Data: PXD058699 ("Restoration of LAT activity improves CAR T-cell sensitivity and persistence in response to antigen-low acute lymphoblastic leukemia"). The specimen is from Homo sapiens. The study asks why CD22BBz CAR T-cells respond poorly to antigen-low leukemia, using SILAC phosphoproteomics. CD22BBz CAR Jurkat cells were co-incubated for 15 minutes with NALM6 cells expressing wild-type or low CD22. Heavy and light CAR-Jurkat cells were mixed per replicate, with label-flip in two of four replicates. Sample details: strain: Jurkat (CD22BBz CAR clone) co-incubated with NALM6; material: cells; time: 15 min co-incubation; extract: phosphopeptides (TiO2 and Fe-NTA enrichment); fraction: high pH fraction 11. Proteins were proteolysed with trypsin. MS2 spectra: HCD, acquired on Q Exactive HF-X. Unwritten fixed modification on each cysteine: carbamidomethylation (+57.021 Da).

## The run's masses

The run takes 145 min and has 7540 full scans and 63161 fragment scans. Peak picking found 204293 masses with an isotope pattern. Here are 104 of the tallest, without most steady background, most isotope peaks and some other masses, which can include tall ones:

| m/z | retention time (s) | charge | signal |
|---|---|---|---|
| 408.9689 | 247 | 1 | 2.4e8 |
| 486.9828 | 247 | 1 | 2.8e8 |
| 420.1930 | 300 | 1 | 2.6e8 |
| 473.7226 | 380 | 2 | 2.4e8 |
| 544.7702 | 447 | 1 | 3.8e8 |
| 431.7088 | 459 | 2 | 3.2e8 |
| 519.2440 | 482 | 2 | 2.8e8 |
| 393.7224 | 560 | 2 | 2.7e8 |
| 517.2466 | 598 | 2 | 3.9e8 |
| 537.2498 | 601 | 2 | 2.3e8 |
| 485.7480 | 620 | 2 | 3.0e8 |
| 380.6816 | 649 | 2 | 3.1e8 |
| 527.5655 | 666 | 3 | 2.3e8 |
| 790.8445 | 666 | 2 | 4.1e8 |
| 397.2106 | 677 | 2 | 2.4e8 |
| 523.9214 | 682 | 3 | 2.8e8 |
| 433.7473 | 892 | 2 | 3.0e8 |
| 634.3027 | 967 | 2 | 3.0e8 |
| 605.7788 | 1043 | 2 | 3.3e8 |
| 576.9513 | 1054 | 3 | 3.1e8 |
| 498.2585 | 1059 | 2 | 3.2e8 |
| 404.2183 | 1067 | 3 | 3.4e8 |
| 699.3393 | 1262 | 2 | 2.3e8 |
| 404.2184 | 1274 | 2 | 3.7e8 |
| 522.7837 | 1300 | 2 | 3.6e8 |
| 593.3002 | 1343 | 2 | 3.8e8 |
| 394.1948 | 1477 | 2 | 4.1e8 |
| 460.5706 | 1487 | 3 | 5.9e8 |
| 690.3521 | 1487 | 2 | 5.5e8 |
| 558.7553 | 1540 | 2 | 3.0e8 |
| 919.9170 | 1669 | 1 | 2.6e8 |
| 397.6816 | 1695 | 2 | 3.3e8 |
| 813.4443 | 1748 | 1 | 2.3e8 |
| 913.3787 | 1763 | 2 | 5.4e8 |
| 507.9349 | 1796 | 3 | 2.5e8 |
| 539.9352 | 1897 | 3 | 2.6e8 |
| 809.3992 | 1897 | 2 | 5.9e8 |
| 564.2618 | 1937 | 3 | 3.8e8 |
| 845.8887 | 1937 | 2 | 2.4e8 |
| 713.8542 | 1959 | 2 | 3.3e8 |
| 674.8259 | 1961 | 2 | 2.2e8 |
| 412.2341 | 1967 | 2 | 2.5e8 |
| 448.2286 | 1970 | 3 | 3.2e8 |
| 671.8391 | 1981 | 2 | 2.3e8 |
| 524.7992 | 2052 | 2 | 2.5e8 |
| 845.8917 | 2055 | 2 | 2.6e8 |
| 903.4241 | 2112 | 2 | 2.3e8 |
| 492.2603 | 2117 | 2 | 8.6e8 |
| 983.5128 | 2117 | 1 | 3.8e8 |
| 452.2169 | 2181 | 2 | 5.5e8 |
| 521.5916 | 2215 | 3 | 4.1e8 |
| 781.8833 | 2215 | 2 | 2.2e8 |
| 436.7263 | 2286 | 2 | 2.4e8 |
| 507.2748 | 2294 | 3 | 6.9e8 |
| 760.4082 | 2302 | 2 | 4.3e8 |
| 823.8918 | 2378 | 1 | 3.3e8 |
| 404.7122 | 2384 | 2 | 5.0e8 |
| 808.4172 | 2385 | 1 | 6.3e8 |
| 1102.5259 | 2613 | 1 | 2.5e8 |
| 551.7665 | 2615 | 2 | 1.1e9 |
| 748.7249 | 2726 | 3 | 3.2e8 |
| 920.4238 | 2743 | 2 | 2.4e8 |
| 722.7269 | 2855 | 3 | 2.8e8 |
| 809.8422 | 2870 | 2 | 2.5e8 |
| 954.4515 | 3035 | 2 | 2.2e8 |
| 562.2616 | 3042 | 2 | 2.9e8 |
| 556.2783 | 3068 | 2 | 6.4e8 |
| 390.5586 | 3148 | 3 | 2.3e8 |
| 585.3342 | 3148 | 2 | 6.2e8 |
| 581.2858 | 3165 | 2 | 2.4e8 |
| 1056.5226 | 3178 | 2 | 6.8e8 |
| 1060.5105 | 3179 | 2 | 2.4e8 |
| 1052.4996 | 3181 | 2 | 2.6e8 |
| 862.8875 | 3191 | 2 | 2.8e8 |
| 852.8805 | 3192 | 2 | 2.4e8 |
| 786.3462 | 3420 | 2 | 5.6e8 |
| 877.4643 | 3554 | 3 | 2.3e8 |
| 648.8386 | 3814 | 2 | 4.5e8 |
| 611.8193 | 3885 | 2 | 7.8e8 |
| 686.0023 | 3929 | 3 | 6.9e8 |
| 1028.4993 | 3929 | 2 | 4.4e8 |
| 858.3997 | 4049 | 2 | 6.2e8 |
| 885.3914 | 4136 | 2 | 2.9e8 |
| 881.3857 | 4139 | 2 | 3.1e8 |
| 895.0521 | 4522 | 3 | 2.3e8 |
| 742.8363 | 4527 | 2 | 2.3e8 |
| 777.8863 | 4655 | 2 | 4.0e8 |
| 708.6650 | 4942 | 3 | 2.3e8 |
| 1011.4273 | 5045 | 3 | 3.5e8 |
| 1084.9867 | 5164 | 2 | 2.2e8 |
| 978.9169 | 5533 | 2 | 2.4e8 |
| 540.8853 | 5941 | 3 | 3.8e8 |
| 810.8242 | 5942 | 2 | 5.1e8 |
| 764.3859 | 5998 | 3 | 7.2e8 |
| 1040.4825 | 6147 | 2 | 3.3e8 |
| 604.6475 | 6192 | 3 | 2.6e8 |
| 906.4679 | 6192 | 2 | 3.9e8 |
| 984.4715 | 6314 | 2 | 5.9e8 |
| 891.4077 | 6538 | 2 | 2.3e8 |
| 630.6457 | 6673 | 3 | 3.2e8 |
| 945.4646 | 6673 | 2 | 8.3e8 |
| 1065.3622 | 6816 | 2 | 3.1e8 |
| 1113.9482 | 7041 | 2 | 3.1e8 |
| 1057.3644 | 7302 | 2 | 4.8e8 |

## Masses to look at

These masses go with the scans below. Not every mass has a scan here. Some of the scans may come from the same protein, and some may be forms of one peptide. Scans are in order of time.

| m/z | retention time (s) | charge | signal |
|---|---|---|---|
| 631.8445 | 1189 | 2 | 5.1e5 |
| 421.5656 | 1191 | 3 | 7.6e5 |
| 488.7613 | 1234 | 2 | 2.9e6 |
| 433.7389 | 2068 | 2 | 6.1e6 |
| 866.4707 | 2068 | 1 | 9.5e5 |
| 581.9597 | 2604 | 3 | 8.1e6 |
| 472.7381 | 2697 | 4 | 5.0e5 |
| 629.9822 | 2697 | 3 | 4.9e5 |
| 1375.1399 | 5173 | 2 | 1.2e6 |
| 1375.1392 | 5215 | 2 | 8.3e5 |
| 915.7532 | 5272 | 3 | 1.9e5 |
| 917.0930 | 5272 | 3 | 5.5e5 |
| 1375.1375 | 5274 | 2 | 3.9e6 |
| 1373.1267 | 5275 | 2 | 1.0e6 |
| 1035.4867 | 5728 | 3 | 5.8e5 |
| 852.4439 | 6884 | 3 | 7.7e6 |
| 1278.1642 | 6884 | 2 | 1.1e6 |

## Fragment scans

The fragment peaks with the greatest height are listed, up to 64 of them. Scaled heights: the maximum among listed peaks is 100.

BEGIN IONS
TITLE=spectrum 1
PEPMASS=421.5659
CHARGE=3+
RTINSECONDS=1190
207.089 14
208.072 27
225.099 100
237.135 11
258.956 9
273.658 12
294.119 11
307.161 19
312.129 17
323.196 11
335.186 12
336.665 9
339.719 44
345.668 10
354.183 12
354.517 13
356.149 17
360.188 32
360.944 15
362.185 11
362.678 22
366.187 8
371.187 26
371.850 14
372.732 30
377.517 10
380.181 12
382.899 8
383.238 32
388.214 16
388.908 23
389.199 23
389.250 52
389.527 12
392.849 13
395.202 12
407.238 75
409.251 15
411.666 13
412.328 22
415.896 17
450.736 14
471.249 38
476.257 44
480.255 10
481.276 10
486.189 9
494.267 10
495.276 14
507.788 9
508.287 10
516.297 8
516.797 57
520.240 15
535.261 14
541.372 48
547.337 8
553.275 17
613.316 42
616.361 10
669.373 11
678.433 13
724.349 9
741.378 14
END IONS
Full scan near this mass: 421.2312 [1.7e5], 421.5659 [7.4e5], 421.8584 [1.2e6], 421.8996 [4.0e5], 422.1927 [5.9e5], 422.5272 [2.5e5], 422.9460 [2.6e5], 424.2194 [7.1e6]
Interpreted peaks: [(412.328, "y3"), (541.372, "y4"), (678.433, "y5"), (339.719, "y5(2+)"), (389.250, "y6(2+)"), (486.189, "b4"), (481.276, "y8-H3PO4(2+)"), (516.797, "y9-H3PO4(2+)"), (388.214, "b4-H3PO4"), (507.788, "b9-H3PO4(2+)"), (388.908, "precursor-H3PO4(3+)"), (415.896, "precursor-NH3(3+)"), (508.287, "b9-H3PO4(2+) 13C")]
Candidates, best first:
1) K[+4.0251]AS[+79.9663]DVHEVR[+6.0201]K[+4.0251] 99%
Protein: Pyruvate kinase PKM (PKM, P14618)

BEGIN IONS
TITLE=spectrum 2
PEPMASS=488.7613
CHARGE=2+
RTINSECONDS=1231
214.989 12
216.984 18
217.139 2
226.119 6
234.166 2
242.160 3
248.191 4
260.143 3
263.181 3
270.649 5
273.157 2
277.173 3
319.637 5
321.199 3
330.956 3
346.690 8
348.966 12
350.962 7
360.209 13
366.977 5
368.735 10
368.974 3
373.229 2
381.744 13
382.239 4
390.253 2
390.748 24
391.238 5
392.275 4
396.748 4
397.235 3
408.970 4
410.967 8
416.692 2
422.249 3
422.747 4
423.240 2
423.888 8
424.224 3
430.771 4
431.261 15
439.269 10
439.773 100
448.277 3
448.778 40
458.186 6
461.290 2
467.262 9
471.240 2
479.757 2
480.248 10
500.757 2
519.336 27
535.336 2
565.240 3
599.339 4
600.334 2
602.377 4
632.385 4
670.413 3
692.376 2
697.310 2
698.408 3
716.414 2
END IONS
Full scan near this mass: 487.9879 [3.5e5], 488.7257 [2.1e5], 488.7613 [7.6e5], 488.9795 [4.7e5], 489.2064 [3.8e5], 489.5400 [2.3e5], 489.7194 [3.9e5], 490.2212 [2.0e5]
Interpreted peaks: [(519.336, "y5"), (277.173, "b2"), (458.186, "b3"), (697.310, "b6"), (263.181, "y2-NH3"), (602.377, "y6-H3PO4"), (260.143, "b2-NH3"), (360.209, "b3-H3PO4"), (599.339, "b6-H3PO4"), (698.408, "b7-H3PO4"), (439.773, "precursor-H3PO4(2+)"), (479.757, "precursor-H2O(2+)"), (480.248, "precursor-NH3(2+)")]
Candidates, best first:
1) NR[+6.0201]T[+79.9663]PAAVR[+6.0201] 98%
Protein: Acidic leucine-rich nuclear phosphoprotein 32 family member B (ANP32B, Q92688)

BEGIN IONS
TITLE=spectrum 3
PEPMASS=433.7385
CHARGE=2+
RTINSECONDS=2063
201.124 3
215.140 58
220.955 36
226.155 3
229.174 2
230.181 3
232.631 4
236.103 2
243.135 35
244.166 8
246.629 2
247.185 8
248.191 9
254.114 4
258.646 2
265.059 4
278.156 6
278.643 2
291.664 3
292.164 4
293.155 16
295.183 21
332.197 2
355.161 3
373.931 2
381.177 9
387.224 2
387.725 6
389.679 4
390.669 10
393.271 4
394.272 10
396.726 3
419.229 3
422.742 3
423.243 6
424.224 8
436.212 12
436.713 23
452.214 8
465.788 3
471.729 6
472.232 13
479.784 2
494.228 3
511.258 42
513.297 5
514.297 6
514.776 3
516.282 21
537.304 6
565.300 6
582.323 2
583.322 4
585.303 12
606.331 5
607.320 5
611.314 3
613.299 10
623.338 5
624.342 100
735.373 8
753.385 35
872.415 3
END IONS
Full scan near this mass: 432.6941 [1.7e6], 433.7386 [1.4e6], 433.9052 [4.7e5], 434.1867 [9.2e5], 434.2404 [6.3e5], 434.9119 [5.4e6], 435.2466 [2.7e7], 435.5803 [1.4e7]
Interpreted peaks: [(295.183, "y2"), (424.224, "y3"), (511.258, "y4"), (624.342, "y5"), (753.385, "y6"), (243.135, "b2"), (278.156, "y2-NH3"), (494.228, "y4-NH3"), (606.331, "y5-H2O"), (607.320, "y5-NH3"), (735.373, "y6-H2O"), (215.140, "a2"), (201.124, "int. LS")]
Candidates, best first:
1) LELSENR[+6.0201] 99%
Protein: Acidic leucine-rich nuclear phosphoprotein 32 family member B (ANP32B, Q92688)

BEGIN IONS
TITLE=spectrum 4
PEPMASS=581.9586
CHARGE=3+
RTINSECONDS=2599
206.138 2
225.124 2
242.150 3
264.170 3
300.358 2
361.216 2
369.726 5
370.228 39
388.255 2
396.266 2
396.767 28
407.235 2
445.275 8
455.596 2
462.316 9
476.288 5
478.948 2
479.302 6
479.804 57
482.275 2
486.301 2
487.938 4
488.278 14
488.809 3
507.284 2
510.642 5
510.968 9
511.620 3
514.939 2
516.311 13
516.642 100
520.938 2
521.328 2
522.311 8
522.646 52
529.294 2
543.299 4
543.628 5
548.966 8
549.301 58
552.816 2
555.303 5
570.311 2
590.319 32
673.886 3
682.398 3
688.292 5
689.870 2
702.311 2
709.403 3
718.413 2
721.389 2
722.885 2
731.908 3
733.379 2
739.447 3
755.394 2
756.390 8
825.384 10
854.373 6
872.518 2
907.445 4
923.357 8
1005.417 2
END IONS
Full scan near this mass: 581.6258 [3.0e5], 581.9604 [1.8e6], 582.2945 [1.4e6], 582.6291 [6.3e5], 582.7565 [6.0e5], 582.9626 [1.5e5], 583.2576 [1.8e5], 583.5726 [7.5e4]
Interpreted peaks: [(462.316, "y4"), (396.767, "y7(2+)"), (507.284, "b4"), (688.292, "b5"), (388.255, "y7-NH3(2+)"), (479.804, "y9-H3PO4(2+)"), (570.311, "y10-H3PO4(2+)"), (590.319, "b5-H3PO4"), (854.373, "b7-H3PO4"), (733.379, "b13-H3PO4(2+)"), (549.301, "precursor-H3PO4(3+)")]
Candidates, best first:
1) LACR[+6.0201]T[+79.9663]PS[+79.9663]PAR[+6.0201]PALR[+6.0201] 80%
Protein: DNA replication factor Cdt1 (CDT1, Q9H211), if the peptide is right

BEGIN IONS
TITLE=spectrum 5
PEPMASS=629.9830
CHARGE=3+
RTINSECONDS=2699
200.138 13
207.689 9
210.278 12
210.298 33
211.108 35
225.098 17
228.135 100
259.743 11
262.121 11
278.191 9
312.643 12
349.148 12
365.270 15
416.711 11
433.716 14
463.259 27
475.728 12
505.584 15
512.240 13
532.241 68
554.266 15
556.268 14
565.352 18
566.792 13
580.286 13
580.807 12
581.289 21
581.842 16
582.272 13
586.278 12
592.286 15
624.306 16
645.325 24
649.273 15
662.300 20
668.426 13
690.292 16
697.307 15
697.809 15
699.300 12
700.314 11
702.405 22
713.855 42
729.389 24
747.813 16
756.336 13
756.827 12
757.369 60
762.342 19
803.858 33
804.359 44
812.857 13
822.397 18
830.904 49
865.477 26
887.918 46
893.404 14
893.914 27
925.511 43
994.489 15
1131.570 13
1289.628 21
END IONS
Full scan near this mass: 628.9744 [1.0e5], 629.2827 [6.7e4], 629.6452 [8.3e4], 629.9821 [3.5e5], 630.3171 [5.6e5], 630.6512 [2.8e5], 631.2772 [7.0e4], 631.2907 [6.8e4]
Interpreted peaks: [(365.270, "y3"), (565.352, "y5"), (702.405, "y6"), (865.477, "y7"), (1131.570, "y9"), (1289.628, "y11"), (645.325, "y11(2+)"), (713.855, "y12(2+)"), (830.904, "y14(2+)"), (887.918, "y15(2+)"), (592.286, "y15(3+)"), (228.135, "b2"), (757.369, "b7"), (512.240, "b9(2+)"), (662.300, "b11(2+)"), (697.809, "b12(2+)"), (762.342, "b13(2+)"), (812.857, "b14(2+)"), (822.397, "y14-NH3(2+)"), (211.108, "b2-NH3"), (581.289, "b5-H2O"), (582.272, "b5-NH3"), (803.858, "b14-H2O(2+)"), (804.359, "b14-NH3(2+)"), (200.138, "a2"), (624.306, "precursor-NH3(3+)"), (225.098, "int. SH"), (262.121, "int. NF"), (349.148, "int. NFS")]
Candidates, best first:
1) LNFSHGTHEYHAETIK[+4.0251] 99%
Protein: Pyruvate kinase PKM (PKM, P14618)

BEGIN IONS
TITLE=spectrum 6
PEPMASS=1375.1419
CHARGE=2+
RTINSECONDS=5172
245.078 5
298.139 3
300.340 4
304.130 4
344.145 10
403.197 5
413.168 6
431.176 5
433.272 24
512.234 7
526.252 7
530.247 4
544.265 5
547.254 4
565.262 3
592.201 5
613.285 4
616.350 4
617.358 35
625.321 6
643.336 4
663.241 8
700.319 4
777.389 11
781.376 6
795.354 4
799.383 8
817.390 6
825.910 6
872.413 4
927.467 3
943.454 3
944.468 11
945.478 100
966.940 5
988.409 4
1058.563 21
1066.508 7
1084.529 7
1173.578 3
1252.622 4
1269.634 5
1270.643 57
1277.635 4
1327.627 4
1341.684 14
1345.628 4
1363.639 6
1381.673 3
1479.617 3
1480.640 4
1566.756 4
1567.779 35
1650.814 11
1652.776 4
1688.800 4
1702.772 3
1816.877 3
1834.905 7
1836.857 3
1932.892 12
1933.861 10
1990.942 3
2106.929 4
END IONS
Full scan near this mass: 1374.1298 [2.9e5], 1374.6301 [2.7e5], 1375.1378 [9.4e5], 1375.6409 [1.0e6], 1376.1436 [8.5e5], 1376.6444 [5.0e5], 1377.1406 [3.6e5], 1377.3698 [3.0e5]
Interpreted peaks: [(433.272, "y4"), (617.358, "y6"), (777.389, "y7"), (945.478, "y9"), (1058.563, "y10"), (1173.578, "y11"), (1270.643, "y12"), (1341.684, "y13"), (1567.779, "y15"), (1932.892, "y18"), (966.940, "y18(2+)"), (2106.929, "y20"), (544.265, "b5"), (643.336, "b6"), (817.390, "b8"), (1479.617, "b14"), (927.467, "y9-H2O"), (1252.622, "y12-H2O"), (1650.814, "y16-H3PO4"), (825.910, "y16-H3PO4(2+)"), (1834.905, "y18-H3PO4"), (526.252, "b5-H2O"), (625.321, "b6-H2O"), (799.383, "b8-H2O"), (1084.529, "b11-H3PO4"), (1381.673, "b14-H3PO4"), (245.078, "int. DE"), (298.139, "int. PEA"), (344.145, "int. VDE"), (413.168, "int. EAPD"), (431.176, "int. SVDE"), (592.201, "int. PST[+79.9663]PE"), (663.241, "int. PST[+79.9663]PEA")]
Candidates, best first:
1) LSVDEVSSPST[+79.9663]PEAPDIPACPSPGQK[+4.0251] 95%
Protein: DNA replication factor Cdt1 (CDT1, Q9H211)

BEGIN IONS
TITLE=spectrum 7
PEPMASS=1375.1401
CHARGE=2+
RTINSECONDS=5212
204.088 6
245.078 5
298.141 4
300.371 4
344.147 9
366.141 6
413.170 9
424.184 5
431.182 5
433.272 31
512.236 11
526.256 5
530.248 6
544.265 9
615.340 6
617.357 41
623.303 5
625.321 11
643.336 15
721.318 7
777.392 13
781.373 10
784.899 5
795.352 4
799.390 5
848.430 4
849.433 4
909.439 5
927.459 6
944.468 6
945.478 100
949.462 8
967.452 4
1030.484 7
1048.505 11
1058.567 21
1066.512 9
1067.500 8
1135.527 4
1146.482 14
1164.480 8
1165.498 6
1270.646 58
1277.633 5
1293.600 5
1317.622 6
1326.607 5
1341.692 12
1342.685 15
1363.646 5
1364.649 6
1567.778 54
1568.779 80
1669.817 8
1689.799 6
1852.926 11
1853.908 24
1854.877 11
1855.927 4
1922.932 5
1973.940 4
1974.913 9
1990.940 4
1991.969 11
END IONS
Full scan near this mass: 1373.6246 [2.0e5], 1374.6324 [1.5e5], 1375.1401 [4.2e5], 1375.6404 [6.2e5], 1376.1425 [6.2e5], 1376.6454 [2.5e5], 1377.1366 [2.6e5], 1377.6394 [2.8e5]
Same precursor as scan 6. A modification may sit on another residue here, which would move the fragments between the two sites. Recurring here: that scan's y4, y6, y7, y9, y10, y12, y13 and y15.
Interpreted peaks: [(433.272, "y4"), (617.357, "y6"), (777.392, "y7"), (848.430, "y8"), (945.478, "y9"), (1058.567, "y10"), (1270.646, "y12"), (1341.692, "y13"), (1567.778, "y15"), (1852.926, "y18"), (544.265, "b5"), (643.336, "b6"), (927.459, "y9-H2O"), (526.256, "b5-H2O"), (625.321, "b6-H2O"), (799.390, "b8-H3PO4"), (1164.480, "b11-H2O"), (615.340, "a6"), (245.078, "int. DE"), (298.141, "int. PEA"), (344.147, "int. VDE"), (413.170, "int. EAPD"), (431.182, "int. SVDE"), (512.236, "int. PSTPE"), (849.433, "y8 13C"), (1342.685, "y13 13C"), (1568.779, "y15 13C")]
Candidates, best first:
1) LSVDEVSS[+79.9663]PSTPEAPDIPACPSPGQK[+4.0251] 70%
2) LSVDEVS[+79.9663]SPSTPEAPDIPACPSPGQK[+4.0251] 15%
The fragments leave the site open.
Protein: DNA replication factor Cdt1 (CDT1, Q9H211)

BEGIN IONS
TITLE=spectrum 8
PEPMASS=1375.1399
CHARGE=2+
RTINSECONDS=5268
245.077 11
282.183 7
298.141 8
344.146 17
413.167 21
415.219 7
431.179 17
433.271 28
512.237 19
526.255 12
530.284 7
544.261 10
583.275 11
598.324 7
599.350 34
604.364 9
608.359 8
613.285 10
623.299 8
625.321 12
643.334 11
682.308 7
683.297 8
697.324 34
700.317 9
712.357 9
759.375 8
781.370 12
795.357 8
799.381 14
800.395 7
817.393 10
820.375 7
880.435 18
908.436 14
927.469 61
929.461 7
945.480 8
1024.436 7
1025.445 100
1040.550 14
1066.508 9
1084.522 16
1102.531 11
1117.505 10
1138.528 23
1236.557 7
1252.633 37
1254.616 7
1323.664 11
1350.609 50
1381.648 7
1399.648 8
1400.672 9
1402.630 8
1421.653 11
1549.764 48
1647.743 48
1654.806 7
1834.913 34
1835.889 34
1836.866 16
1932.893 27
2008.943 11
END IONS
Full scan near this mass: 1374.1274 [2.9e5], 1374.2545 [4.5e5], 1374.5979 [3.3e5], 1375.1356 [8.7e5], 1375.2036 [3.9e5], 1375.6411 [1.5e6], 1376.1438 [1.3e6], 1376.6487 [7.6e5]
The same precursor as scan 6, but 2 min later. A modification may sit on another residue here, which would move the fragments between the two sites. Recurring here: that scan's b5, b6, b8, y4 and y18.
Interpreted peaks: [(433.271, "y4"), (697.324, "y6"), (1025.445, "y9"), (1138.528, "y10"), (1350.609, "y12"), (1421.653, "y13"), (1647.743, "y15"), (1932.893, "y18"), (415.219, "b4"), (544.261, "b5"), (643.334, "b6"), (817.393, "b8"), (1102.531, "b11"), (1399.648, "b14"), (599.350, "y6-H3PO4"), (759.375, "y7-H3PO4"), (927.469, "y9-H3PO4"), (1040.550, "y10-H3PO4"), (1252.633, "y12-H3PO4"), (1323.664, "y13-H3PO4"), (1549.764, "y15-H3PO4"), (1834.913, "y18-H3PO4"), (2008.943, "y20-H3PO4"), (282.183, "b3-H2O"), (526.255, "b5-H2O"), (625.321, "b6-H2O"), (712.357, "b7-H2O"), (799.381, "b8-H2O"), (1084.522, "b11-H2O"), (1381.648, "b14-H2O"), (245.077, "int. DE"), (298.141, "int. PEA"), (344.146, "int. VDE"), (413.167, "int. EAPD"), (431.179, "int. SVDE"), (512.237, "int. PSTPE"), (583.275, "int. PSTPEA")]
Candidates, best first:
1) LSVDEVSSPSTPEAPDIPACPS[+79.9663]PGQK[+4.0251] 90%
Protein: DNA replication factor Cdt1 (CDT1, Q9H211)

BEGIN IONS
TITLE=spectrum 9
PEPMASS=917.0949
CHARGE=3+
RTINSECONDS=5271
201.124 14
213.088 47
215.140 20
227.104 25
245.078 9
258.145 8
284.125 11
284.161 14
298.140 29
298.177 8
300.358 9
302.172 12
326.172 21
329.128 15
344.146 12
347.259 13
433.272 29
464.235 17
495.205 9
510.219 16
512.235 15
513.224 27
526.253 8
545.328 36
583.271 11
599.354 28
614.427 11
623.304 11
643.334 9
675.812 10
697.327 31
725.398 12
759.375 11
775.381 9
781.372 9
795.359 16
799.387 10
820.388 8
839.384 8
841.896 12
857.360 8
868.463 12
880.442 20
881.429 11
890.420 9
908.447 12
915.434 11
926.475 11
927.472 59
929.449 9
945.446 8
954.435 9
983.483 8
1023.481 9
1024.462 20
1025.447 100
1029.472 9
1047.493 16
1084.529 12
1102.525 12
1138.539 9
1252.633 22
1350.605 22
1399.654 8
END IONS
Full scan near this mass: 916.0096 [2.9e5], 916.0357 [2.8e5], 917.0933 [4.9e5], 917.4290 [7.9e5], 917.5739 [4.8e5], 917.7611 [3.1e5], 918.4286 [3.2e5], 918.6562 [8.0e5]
The same neutral mass as scan 8, at another charge and at about the same time. Recurring here: scan 8's b6, b11, b14, y4, y6, y9, y10 and y12.
Interpreted peaks: [(433.272, "y4"), (697.327, "y6"), (857.360, "y7"), (1025.447, "y9"), (513.224, "y9(2+)"), (1138.539, "y10"), (1350.605, "y12"), (675.812, "y12(2+)"), (201.124, "b2"), (643.334, "b6"), (1102.525, "b11"), (1399.654, "b14"), (599.354, "y6-H3PO4"), (759.375, "y7-H3PO4"), (927.472, "y9-H3PO4"), (464.235, "y9-H3PO4(2+)"), (1252.633, "y12-H3PO4"), (775.381, "y15-H3PO4(2+)"), (526.253, "b5-H2O"), (799.387, "b8-H2O"), (983.483, "b10-H2O"), (1084.529, "b11-H2O"), (213.088, "int. PD"), (227.104, "int. PE"), (245.078, "int. DE"), (284.125, "int. APD"), (298.140, "int. PEA"), (326.172, "int. PDI"), (329.128, "int. PAC"), (344.146, "int. VDE"), (510.219, "int. PEAPD"), (512.235, "int. PSTPE"), (583.271, "int. PSTPEA"), (623.304, "int. PEAPDI")]
Candidates, best first:
1) LSVDEVSSPSTPEAPDIPACPS[+79.9663]PGQK[+4.0251] 90%
Protein: DNA replication factor Cdt1 (CDT1, Q9H211)

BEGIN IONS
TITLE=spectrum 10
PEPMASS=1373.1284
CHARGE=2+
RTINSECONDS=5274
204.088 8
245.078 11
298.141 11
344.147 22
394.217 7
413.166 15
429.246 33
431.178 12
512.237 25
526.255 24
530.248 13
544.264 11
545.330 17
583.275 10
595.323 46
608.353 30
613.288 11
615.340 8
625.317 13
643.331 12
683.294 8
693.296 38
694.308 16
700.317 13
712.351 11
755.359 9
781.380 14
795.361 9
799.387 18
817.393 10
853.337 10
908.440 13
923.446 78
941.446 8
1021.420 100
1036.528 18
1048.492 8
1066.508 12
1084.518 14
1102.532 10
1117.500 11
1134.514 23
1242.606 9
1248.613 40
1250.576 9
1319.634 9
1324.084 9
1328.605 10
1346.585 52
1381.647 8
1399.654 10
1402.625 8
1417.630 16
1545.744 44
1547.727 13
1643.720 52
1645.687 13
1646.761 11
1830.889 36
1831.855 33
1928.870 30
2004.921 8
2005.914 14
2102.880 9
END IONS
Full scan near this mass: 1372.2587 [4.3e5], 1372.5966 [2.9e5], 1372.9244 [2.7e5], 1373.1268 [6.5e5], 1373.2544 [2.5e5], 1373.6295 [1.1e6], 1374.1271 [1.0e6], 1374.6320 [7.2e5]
Relative to scan 9, this peptide measures about 4.02 Da lighter. The peaks in common include that scan's b6, b11 and b14. Moved by the same mass: that scan's y4 to 429.246, y6 to 693.296, y7 to 853.337, y9 to 1021.420, y10 to 1134.514.
Interpreted peaks: [(429.246, "y4"), (693.296, "y6"), (853.337, "y7"), (1021.420, "y9"), (1134.514, "y10"), (1346.585, "y12"), (1417.630, "y13"), (1643.720, "y15"), (1928.870, "y18"), (2102.880, "y20"), (544.264, "b5"), (643.331, "b6"), (817.393, "b8"), (1102.532, "b11"), (1328.605, "b13"), (1399.654, "b14"), (595.323, "y6-H3PO4"), (755.359, "y7-H3PO4"), (923.446, "y9-H3PO4"), (1036.528, "y10-H3PO4"), (1248.613, "y12-H3PO4"), (1319.634, "y13-H3PO4"), (700.317, "y13-H2O(2+)"), (1545.744, "y15-H3PO4"), (1646.761, "y16-H3PO4"), (1830.889, "y18-H3PO4"), (2004.921, "y20-H3PO4"), (526.255, "b5-H2O"), (625.317, "b6-H2O"), (712.351, "b7-H2O"), (799.387, "b8-H2O"), (1084.518, "b11-H2O"), (1381.647, "b14-H2O"), (615.340, "a6"), (245.078, "int. DE"), (298.141, "int. PEA"), (344.147, "int. VDE"), (413.166, "int. EAPD"), (431.178, "int. SVDE"), (512.237, "int. PSTPE"), (583.275, "int. PSTPEA"), (2005.914, "y20-H3PO4 13C")]
Candidates, best first:
1) LSVDEVSSPSTPEAPDIPACPS[+79.9663]PGQK 90%
Protein: DNA replication factor Cdt1 (CDT1, Q9H211)

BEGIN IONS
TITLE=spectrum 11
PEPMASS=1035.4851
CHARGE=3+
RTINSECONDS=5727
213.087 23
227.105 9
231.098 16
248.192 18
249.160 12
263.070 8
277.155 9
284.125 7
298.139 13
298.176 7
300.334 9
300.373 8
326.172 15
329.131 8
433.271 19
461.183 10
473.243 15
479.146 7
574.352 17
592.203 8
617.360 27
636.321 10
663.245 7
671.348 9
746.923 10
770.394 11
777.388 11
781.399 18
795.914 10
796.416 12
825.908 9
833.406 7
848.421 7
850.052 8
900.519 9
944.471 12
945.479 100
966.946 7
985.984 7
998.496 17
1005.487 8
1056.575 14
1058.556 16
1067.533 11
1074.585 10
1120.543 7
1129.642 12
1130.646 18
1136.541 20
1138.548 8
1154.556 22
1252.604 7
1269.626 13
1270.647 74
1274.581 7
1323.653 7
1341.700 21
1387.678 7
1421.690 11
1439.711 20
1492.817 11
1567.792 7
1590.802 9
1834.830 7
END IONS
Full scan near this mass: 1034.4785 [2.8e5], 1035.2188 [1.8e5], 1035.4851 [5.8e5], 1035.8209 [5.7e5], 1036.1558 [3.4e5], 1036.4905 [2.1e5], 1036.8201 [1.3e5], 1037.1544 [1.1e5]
Relative to scan 6, the neutral mass is about 355.16 Da heavier. Recurring here: that scan's y6, y7, y9, y10, y12, y13, y15 and y18(2+). Moved by the same mass: that scan's b6 to 998.496 (b8 here).
Interpreted peaks: [(433.271, "y4"), (617.360, "y6"), (777.388, "y7"), (848.421, "y8"), (945.479, "y9"), (473.243, "y9(2+)"), (1058.556, "y10"), (1270.647, "y12"), (1341.700, "y13"), (671.348, "y13(2+)"), (1567.792, "y15"), (966.946, "y18(2+)"), (770.394, "b6"), (998.496, "b8"), (1269.626, "b11"), (1834.830, "b16"), (1323.653, "y13-H2O"), (825.908, "y16-H3PO4(2+)"), (900.519, "b8-H3PO4"), (1067.533, "b9-H2O"), (1074.585, "b10-H3PO4"), (1154.556, "b10-H2O"), (1252.604, "b11-NH3"), (1439.711, "b13-H3PO4"), (833.406, "b15-H3PO4(2+)"), (213.087, "int. PD"), (227.105, "int. PE"), (284.125, "int. APD"), (298.139, "int. PEA"), (326.172, "int. PDI"), (329.131, "int. PAC"), (592.203, "int. PST[+79.9663]PE"), (663.245, "int. PST[+79.9663]PEA")]
Candidates, best first:
1) LR[+6.0201]LS[+79.9663]VDEVSSPST[+79.9663]PEAPDIPACPSPGQK[+4.0251] 80%
2) LR[+6.0201]LS[+79.9663]VDEVSSPS[+79.9663]TPEAPDIPACPSPGQK[+4.0251] 15%
The fragments leave the site open.
Protein: DNA replication factor Cdt1 (CDT1, Q9H211)

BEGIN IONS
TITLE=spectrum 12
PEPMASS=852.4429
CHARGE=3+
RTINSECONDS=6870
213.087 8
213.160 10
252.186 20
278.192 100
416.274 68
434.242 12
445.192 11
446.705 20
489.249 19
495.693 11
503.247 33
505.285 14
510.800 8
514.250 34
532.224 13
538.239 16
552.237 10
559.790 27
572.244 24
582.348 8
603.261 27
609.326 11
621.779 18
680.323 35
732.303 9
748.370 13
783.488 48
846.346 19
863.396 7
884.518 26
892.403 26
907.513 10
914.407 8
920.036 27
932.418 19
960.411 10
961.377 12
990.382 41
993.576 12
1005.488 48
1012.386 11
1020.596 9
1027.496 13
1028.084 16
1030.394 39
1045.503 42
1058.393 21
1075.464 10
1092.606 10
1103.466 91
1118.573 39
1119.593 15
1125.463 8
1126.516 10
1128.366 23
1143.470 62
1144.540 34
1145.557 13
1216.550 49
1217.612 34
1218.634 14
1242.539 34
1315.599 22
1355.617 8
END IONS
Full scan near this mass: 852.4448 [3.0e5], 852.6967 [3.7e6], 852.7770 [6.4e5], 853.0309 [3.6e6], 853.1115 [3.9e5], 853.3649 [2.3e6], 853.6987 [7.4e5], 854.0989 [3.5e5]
Interpreted peaks: [(252.186, "y2"), (783.488, "y14(2+)"), (884.518, "y16(2+)"), (920.036, "y17(2+)"), (993.576, "y18(2+)"), (1028.084, "y19-H3PO4(2+)"), (1092.606, "y20-H3PO4(2+)"), (1218.634, "y22-H2O(2+)")]
Candidates, best first:
1) TATES[+79.9663]FASDPILYR[+6.0201]PVAVALDTK[+4.0251] 75%
2) T[+79.9663]ATESFASDPILYR[+6.0201]PVAVALDTK[+4.0251] 5%
The fragments leave the site open.
Protein: Pyruvate kinase PKM (PKM, P14618)

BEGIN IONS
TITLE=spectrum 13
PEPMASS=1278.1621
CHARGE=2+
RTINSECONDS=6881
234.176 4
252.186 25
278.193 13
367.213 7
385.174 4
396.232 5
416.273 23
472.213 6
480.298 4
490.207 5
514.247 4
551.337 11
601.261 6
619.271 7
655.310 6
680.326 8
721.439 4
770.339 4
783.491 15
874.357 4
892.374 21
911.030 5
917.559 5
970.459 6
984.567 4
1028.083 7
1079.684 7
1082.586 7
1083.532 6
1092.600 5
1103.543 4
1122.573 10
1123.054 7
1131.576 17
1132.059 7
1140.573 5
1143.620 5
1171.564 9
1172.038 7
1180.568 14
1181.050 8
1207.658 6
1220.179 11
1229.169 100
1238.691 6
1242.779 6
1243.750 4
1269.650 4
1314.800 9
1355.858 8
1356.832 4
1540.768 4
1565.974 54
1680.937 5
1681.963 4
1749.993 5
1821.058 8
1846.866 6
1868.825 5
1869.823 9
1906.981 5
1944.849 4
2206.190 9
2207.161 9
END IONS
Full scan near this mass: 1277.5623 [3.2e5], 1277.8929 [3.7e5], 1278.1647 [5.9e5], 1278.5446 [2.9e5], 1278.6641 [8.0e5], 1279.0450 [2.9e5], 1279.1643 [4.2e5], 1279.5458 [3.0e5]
Interpreted peaks: [(252.186, "y2"), (367.213, "y3"), (480.298, "y4"), (551.337, "y5"), (721.439, "y7"), (917.559, "y9"), (1079.684, "y10"), (1565.974, "y14"), (783.491, "y14(2+)"), (490.207, "b5"), (234.176, "y2-H2O"), (1749.993, "y16-H3PO4"), (1821.058, "y17-H3PO4"), (911.030, "y17-H3PO4(2+)"), (984.567, "y18-H3PO4(2+)"), (1028.083, "y19-H3PO4(2+)"), (1092.600, "y20-H3PO4(2+)"), (385.174, "b4-H2O"), (472.213, "b5-H2O"), (619.271, "b6-H2O"), (892.374, "b9-H3PO4"), (1540.768, "b14-H3PO4"), (1906.981, "b18-H3PO4"), (2206.190, "b21-H3PO4"), (1229.169, "precursor-H3PO4(2+)"), (1269.650, "precursor-NH3(2+)")]
Candidates, best first:
1) TATESFAS[+79.9663]DPILYR[+6.0201]PVAVALDTK[+4.0251] 99%
Protein: Pyruvate kinase PKM (PKM, P14618)

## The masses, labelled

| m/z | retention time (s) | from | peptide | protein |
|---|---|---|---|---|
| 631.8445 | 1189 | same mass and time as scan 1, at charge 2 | K[+4.0251]AS[+79.9663]DVHEVR[+6.0201]K[+4.0251] | PKM |
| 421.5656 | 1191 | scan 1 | K[+4.0251]AS[+79.9663]DVHEVR[+6.0201]K[+4.0251] | PKM |
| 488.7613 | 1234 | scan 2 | NR[+6.0201]T[+79.9663]PAAVR[+6.0201] | ANP32B |
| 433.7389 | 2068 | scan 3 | LELSENR[+6.0201] | ANP32B |
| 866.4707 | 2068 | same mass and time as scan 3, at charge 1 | LELSENR[+6.0201] | ANP32B |
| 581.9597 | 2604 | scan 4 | LACR[+6.0201]T[+79.9663]PS[+79.9663]PAR[+6.0201]PALR[+6.0201] (uncertain) | CDT1, if the peptide is right |
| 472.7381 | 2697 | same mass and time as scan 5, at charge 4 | LNFSHGTHEYHAETIK[+4.0251] | PKM |
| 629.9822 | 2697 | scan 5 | LNFSHGTHEYHAETIK[+4.0251] | PKM |
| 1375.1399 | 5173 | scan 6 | LSVDEVSSPST[+79.9663]PEAPDIPACPSPGQK[+4.0251] | CDT1 |
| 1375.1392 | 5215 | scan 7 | LSVDEVSS[+79.9663]PSTPEAPDIPACPSPGQK[+4.0251] (site uncertain) | CDT1 |
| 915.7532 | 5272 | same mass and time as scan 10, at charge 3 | LSVDEVSSPSTPEAPDIPACPS[+79.9663]PGQK | CDT1 |
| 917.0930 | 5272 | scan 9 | LSVDEVSSPSTPEAPDIPACPS[+79.9663]PGQK[+4.0251] | CDT1 |
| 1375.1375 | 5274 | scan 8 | LSVDEVSSPSTPEAPDIPACPS[+79.9663]PGQK[+4.0251] | CDT1 |
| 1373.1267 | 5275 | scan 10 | LSVDEVSSPSTPEAPDIPACPS[+79.9663]PGQK | CDT1 |
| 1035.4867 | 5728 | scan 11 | LR[+6.0201]LS[+79.9663]VDEVSSPST[+79.9663]PEAPDIPACPSPGQK[+4.0251] (site uncertain) | CDT1 |
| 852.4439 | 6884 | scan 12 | TATES[+79.9663]FASDPILYR[+6.0201]PVAVALDTK[+4.0251] (site uncertain) | PKM |
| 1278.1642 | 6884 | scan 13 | TATESFAS[+79.9663]DPILYR[+6.0201]PVAVALDTK[+4.0251] | PKM |

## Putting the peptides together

- Scans 1, 5, 12 and 13: 3 peptides of Pyruvate kinase PKM (PKM, P14618). These scans cover residues 74-89, 93-115 and 247-256 of its 531 residues.
- Scans 2 and 3: 2 peptides of Acidic leucine-rich nuclear phosphoprotein 32 family member B (ANP32B, Q92688). These scans cover residues 13-20 and 69-75 of its 251 residues.
- Scans 6, 7, 8, 9, 10 and 11: 2 peptides of DNA replication factor Cdt1 (CDT1, Q9H211). These scans cover residues 70-97 of its 546 residues. Scan 4 may belong here too.